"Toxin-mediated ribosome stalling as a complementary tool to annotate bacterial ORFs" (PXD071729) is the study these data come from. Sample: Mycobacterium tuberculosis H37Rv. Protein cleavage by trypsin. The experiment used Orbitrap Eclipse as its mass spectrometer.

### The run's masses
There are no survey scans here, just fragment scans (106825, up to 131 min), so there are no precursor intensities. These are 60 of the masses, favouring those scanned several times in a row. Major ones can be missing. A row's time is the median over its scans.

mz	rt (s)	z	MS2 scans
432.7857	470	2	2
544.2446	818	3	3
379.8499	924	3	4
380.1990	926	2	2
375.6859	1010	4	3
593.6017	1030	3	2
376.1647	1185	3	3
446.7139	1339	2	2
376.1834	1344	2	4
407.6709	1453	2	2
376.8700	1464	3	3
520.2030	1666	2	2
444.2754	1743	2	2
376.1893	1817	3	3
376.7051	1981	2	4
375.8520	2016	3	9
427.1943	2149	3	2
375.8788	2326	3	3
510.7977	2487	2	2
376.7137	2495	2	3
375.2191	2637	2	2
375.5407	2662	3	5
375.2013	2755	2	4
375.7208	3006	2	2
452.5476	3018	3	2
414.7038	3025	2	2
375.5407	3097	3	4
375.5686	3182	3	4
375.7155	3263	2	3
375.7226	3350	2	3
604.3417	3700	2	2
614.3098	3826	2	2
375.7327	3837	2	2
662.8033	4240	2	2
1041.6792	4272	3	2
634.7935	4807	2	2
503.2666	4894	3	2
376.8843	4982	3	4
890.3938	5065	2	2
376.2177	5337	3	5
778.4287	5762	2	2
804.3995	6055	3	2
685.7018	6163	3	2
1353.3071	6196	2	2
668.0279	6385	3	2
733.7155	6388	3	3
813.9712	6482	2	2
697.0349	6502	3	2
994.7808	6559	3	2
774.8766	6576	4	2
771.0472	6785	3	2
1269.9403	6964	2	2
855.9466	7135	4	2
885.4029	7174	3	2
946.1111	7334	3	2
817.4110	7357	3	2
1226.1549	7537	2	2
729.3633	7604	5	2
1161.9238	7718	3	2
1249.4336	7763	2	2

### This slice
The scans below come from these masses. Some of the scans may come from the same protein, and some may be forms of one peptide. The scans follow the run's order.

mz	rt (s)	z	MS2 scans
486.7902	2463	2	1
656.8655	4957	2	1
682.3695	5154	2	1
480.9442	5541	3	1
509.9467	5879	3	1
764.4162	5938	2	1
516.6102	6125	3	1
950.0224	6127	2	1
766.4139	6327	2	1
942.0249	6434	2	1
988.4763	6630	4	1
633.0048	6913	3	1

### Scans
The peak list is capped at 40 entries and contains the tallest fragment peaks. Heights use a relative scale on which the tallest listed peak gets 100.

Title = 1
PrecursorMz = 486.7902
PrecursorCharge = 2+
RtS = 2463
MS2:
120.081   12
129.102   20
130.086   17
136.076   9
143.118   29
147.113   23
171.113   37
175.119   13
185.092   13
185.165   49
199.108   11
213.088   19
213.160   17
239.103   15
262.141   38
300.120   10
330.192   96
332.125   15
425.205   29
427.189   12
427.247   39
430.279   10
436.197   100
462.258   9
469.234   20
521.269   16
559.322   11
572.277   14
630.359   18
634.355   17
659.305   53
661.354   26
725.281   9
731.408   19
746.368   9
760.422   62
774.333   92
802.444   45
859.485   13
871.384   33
Sequence: IVVAQTVDK - 99%
Protein: DNA-directed RNA polymerase subunit beta' (rpoC, P9WGY7)
Labelled peaks: {"129.10": "y1-H2O", "130.09": "y1-NH3", "147.11": "y1", "185.17": "a2", "213.16": "b2", "262.14": "y2", "462.26": "y4", "661.35": "y6", "760.42": "y7", "859.49": "y8"}

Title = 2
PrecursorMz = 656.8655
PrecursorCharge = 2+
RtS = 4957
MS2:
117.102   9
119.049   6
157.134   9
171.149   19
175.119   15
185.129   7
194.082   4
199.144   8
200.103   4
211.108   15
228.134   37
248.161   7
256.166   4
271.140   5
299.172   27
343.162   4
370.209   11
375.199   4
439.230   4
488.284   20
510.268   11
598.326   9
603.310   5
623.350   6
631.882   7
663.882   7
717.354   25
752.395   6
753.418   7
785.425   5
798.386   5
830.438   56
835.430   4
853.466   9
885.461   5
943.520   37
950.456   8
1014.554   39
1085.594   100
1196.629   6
Sequence: VQAAIINDLAER - 99%
Protein: DNA-directed RNA polymerase subunit beta' (rpoC, P9WGY7)
Labelled peaks: {"175.12": "y1", "200.10": "internal QA", "211.11": "b2-NH3", "228.13": "b2", "256.17": "internal AAI", "271.14": "internal QAA", "299.17": "b3", "343.16": "internal IND", "370.21": "b4", "375.20": "y3", "488.28": "y4", "598.33": "y11-H2O++", "603.31": "y5", "717.35": "y6", "830.44": "y7", "943.52": "y8", "1014.55": "y9", "1085.59": "y10", "1196.63": "y11-NH3"}
Probably mixed in: LALDM[Oxidation]EIATYR (2+, m/z 656.34): b2 185.13, y3 439.23, y4 510.27, y5 623.35, y6 752.40

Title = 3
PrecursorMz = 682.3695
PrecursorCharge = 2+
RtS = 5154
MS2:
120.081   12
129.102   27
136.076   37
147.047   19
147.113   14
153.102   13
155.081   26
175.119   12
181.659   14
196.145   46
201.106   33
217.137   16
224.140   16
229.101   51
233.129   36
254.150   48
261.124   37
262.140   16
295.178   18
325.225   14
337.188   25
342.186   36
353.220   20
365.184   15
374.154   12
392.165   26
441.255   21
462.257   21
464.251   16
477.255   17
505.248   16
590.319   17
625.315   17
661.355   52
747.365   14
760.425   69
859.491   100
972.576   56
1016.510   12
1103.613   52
Compared with scan 1, the neutral mass is about 391.16 Da heavier. Shared peaks include scan 1's y1, y2, y4, y6, y7 and y8.
Sequence: YPMIVVAQTVDK - 99%
Protein: DNA-directed RNA polymerase subunit beta' (rpoC, P9WGY7)
Labelled peaks: {"129.10": "y1-H2O", "136.08": "Y immonium", "147.11": "y1", "201.11": "internal PM-CO", "229.10": "internal PM", "233.13": "a2", "261.12": "b2", "262.14": "y2", "342.19": "internal PMI", "374.15": "b3-H2O", "392.17": "b3", "441.26": "internal PMIV", "462.26": "y4", "477.26": "a4", "505.25": "b4", "590.32": "y5", "661.36": "y6", "760.43": "y7", "859.49": "y8", "972.58": "y9", "1103.61": "y10"}

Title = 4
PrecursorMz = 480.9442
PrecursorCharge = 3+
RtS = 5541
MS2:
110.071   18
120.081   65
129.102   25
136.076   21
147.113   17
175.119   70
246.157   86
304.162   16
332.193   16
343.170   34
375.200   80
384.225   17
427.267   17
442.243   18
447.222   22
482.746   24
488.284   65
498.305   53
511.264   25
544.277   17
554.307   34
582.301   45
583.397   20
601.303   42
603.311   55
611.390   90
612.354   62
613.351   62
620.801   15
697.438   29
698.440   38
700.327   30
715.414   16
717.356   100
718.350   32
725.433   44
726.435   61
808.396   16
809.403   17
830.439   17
Compared with scan 2, this peptide measures about 128.09 Da heavier. Recurring here: that scan's y1, y3, y4, y5, y6 and y7. Moved by the same mass: scan 2's b3 to 427.27 (b4 here), b4 to 498.31 (b5 here).
Sequence: KVQAAIINDLAER - 99%
Protein: DNA-directed RNA polymerase subunit beta' (rpoC, P9WGY7)
Labelled peaks: {"175.12": "y1", "304.16": "y2", "375.20": "y3", "384.23": "internal QAAI", "427.27": "b4", "488.28": "y4", "498.31": "b5", "583.40": "a6", "603.31": "y5", "611.39": "b6", "700.33": "y6-NH3", "717.36": "y6", "830.44": "y7"}

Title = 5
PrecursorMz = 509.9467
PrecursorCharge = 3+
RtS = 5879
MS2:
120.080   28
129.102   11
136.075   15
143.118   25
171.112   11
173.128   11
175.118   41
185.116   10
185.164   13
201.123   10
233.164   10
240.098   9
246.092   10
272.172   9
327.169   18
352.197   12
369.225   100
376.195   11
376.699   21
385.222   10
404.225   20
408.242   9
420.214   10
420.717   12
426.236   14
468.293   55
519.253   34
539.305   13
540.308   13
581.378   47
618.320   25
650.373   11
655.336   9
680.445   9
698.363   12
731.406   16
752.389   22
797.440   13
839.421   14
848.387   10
Sequence: SGVTVSMADVLVPPR - 90%
Protein: DNA-directed RNA polymerase subunit beta' (rpoC, P9WGY7)
Labelled peaks: {"173.13": "internal VT-CO", "175.12": "y1", "185.12": "y3++", "201.12": "internal VT", "272.17": "y2", "327.17": "b4-H2O", "352.20": "y3-NH3", "369.23": "y3", "426.24": "b5-H2O", "468.29": "y4", "581.38": "y5", "680.45": "y6", "848.39": "b9"}

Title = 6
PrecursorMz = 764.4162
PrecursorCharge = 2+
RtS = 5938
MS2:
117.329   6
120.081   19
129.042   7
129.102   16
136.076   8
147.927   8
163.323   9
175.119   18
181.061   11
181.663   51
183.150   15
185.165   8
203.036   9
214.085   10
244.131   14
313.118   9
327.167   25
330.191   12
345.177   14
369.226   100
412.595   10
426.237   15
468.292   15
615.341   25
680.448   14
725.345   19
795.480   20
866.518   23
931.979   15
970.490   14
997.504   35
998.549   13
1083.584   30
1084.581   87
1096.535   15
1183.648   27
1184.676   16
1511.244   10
Same neutral mass as scan 5, in a different charge state. Recurring here: that scan's y1, y3, y4 and y6.
Sequence: SGVTVSMADVLVPPR - 99%
Protein: DNA-directed RNA polymerase subunit beta' (rpoC, P9WGY7)
Labelled peaks: {"175.12": "y1", "244.13": "b3", "327.17": "b4-H2O", "345.18": "b4", "369.23": "y3", "426.24": "b5-H2O", "468.29": "y4", "680.45": "y6", "795.48": "y7", "866.52": "y8", "1084.58": "y10", "1183.65": "y11"}

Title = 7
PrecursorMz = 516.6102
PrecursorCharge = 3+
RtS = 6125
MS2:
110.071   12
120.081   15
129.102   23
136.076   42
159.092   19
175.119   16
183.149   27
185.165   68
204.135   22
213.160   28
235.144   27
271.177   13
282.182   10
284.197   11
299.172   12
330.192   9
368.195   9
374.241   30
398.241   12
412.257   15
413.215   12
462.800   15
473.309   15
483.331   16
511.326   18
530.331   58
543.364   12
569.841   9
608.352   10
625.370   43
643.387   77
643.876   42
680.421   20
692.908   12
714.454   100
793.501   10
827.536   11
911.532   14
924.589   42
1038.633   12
Sequence: LGIQAFEPM[Oxidation]LVEGK - 60%
Protein: DNA-directed RNA polymerase subunit beta' (rpoC, P9WGY7), if the peptide is right
Labelled peaks: {"120.08": "F immonium", "129.10": "y1-H2O", "204.14": "y2", "284.20": "b3", "412.26": "b4"}
Probably mixed in: LVAAGVNPIALGVGIGK (3+, m/z 516.99): b2 213.16, y4 374.24, y5 473.31, b6 511.33, y6 530.33, b7 625.37, y8 714.45, y9 827.54, y10 924.59, y11 1038.63

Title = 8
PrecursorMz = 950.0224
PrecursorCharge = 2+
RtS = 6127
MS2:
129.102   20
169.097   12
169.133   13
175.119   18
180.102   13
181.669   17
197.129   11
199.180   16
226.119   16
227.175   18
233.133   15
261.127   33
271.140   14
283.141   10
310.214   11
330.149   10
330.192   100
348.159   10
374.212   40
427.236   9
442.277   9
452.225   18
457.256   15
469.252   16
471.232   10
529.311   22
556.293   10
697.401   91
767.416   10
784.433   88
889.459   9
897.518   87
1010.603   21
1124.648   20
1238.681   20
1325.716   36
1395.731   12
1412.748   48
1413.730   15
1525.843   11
Sequence: ILM[Oxidation]LSSNNILSPASGRPL - 99%
Protein: DNA-directed RNA polymerase subunit beta' (rpoC, P9WGY7)
Labelled peaks: {"169.10": "internal PA", "199.18": "a2", "227.18": "b2", "233.13": "internal LM[Oxidation]-CO", "261.13": "internal LM[Oxidation]", "310.21": "b3-CH4SO", "330.15": "internal M[Oxidation]LS-H2O", "348.16": "internal M[Oxidation]LS", "374.21": "b3", "442.28": "y4", "469.25": "internal PASGR", "529.31": "y5", "697.40": "y7", "767.42": "y8-NH3", "784.43": "y8", "889.46": "b8", "897.52": "y9", "1010.60": "y10", "1124.65": "y11", "1238.68": "y12", "1325.72": "y13", "1395.73": "y14-NH3", "1412.75": "y14", "1525.84": "y15"}

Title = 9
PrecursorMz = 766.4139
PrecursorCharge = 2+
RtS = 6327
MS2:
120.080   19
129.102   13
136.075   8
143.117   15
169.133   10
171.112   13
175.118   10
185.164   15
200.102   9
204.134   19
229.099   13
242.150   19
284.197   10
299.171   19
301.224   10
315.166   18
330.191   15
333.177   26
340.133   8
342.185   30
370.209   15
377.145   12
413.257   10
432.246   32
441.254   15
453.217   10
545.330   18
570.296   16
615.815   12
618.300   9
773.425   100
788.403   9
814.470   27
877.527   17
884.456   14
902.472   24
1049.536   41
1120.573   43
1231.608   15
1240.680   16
Sequence: LGIQAFEPMLVEGK - 99%
Protein: DNA-directed RNA polymerase subunit beta' (rpoC, P9WGY7)
Labelled peaks: {"120.08": "F immonium", "129.10": "y1-H2O", "143.12": "a2", "171.11": "b2", "200.10": "internal QA", "204.13": "y2", "229.10": "internal PM", "242.15": "internal IQ", "284.20": "b3", "299.17": "internal GIQ", "315.17": "y3-H2O", "333.18": "y3", "342.19": "internal PML", "370.21": "internal GIQA", "432.25": "y4", "441.25": "internal PMLV", "545.33": "y5", "570.30": "internal PMLVE", "615.82": "y11-H2O++", "773.43": "y7", "884.46": "y8-H2O", "902.47": "y8", "1049.54": "y9", "1120.57": "y10", "1231.61": "y11-NH3"}

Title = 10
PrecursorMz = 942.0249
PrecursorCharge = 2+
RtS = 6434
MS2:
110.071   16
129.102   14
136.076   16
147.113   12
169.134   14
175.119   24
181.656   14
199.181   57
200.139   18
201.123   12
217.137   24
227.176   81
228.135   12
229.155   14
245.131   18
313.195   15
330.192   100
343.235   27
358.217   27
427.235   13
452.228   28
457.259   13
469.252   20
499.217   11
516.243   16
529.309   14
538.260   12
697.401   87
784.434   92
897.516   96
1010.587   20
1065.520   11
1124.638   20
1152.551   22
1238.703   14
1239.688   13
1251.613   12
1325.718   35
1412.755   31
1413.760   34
Compared with scan 8, the neutral mass is about 15.99 Da lighter. Shared peaks include scan 8's b2, y5, y7, y8, y9, y11, y13 and y14. Moved by the same mass: that scan's b3 to 358.22.
Sequence: ILMLSSNNILSPASGRPL - 99%
Protein: DNA-directed RNA polymerase subunit beta' (rpoC, P9WGY7)
Labelled peaks: {"199.18": "a2", "200.14": "internal NI-CO", "201.12": "internal LS", "217.14": "internal LM-CO", "227.18": "b2", "228.14": "internal NI", "229.16": "y2", "245.13": "internal LM", "358.22": "b3", "469.25": "internal PASGR", "529.31": "y5", "697.40": "y7", "784.43": "y8", "897.52": "y9", "1124.64": "y11", "1325.72": "y13", "1412.76": "y14", "1413.76": "y14 isotope"}

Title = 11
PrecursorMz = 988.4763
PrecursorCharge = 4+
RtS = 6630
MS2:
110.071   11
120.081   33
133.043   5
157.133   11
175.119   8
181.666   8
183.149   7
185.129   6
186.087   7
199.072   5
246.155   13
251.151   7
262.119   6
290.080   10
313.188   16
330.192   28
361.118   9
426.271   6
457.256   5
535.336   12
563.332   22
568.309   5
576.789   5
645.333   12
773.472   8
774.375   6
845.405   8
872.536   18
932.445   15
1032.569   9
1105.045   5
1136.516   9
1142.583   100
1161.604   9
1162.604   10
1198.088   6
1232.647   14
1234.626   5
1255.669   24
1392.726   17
Sequence: AIQLHPLVC[Carbamidomethyl]EAFNADFDGDQM[Oxidation]AVHLPLSAEAQAEAR - 99%
Protein: DNA-directed RNA polymerase subunit beta' (rpoC, P9WGY7)
Labelled peaks: {"110.07": "H immonium", "120.08": "F immonium", "133.04": "C(cam) immonium", "157.13": "a2", "175.12": "y1", "185.13": "b2", "186.09": "internal NA", "246.16": "y2", "251.15": "internal LH", "262.12": "internal FN", "290.08": "internal C[Carbamidomethyl]E", "313.19": "b3", "361.12": "internal C[Carbamidomethyl]EA", "426.27": "b4", "535.34": "a5", "563.33": "b5", "645.33": "y6", "773.47": "b7", "774.38": "y7", "845.41": "y8", "872.54": "b8", "932.45": "y9", "1032.57": "b9", "1142.58": "y11", "1161.60": "b10", "1162.60": "b10 isotope", "1232.65": "b11", "1255.67": "y12", "1392.73": "y13"}

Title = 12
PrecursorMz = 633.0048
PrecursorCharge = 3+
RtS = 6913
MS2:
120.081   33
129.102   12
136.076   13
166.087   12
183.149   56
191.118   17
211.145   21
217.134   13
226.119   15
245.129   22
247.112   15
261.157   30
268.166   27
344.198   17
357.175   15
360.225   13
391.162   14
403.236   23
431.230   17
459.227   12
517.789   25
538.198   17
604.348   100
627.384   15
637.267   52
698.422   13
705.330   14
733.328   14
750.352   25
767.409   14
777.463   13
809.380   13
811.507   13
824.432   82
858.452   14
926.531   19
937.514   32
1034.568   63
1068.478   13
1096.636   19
Sequence: VM[Oxidation]FNELLPLGYPFVNK - 99%
Protein: DNA-directed RNA polymerase subunit beta' (rpoC, P9WGY7)
Labelled peaks: {"120.08": "F immonium", "129.10": "y1-H2O", "136.08": "Y immonium", "183.15": "internal LP-CO", "211.15": "internal LP", "217.13": "internal PF-CO", "245.13": "internal PF", "247.11": "b2", "261.16": "y2", "268.17": "internal PLG", "344.20": "internal PFV", "357.18": "internal NEL", "360.23": "y3", "391.16": "internal FNE", "431.23": "internal PLGY", "517.79": "y9++", "538.20": "internal M[Oxidation]FNE", "604.35": "y5", "637.27": "b5", "733.33": "b6-NH3", "750.35": "b6", "767.41": "y6", "824.43": "y7", "937.51": "y8", "1034.57": "y9"}

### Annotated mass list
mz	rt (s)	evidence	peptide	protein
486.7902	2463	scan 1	IVVAQTVDK	rpoC
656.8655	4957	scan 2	VQAAIINDLAER	rpoC
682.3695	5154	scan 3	YPMIVVAQTVDK	rpoC
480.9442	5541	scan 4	KVQAAIINDLAER	rpoC
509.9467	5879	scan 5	SGVTVSMADVLVPPR	rpoC
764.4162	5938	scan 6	SGVTVSMADVLVPPR	rpoC
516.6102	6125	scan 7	LGIQAFEPM[Oxidation]LVEGK (uncertain)	rpoC, if the peptide is right
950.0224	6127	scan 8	ILM[Oxidation]LSSNNILSPASGRPL	rpoC
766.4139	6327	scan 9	LGIQAFEPMLVEGK	rpoC
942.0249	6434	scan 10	ILMLSSNNILSPASGRPL	rpoC
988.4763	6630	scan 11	AIQLHPLVC[Carbamidomethyl]EAFNADFDGDQM[Oxidation]AVHLPLSAEAQAEAR	rpoC
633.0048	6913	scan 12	VM[Oxidation]FNELLPLGYPFVNK	rpoC

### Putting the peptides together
- Scans 1, 2, 3, 4, 5, 6, 8, 9, 10, 11 and 12: 9 peptides of DNA-directed RNA polymerase subunit beta' (rpoC, P9WGY7). These scans cover residues 507-574, 671-686, 691-715 and 727-741 of its 1316 residues. Scan 7 may belong here too.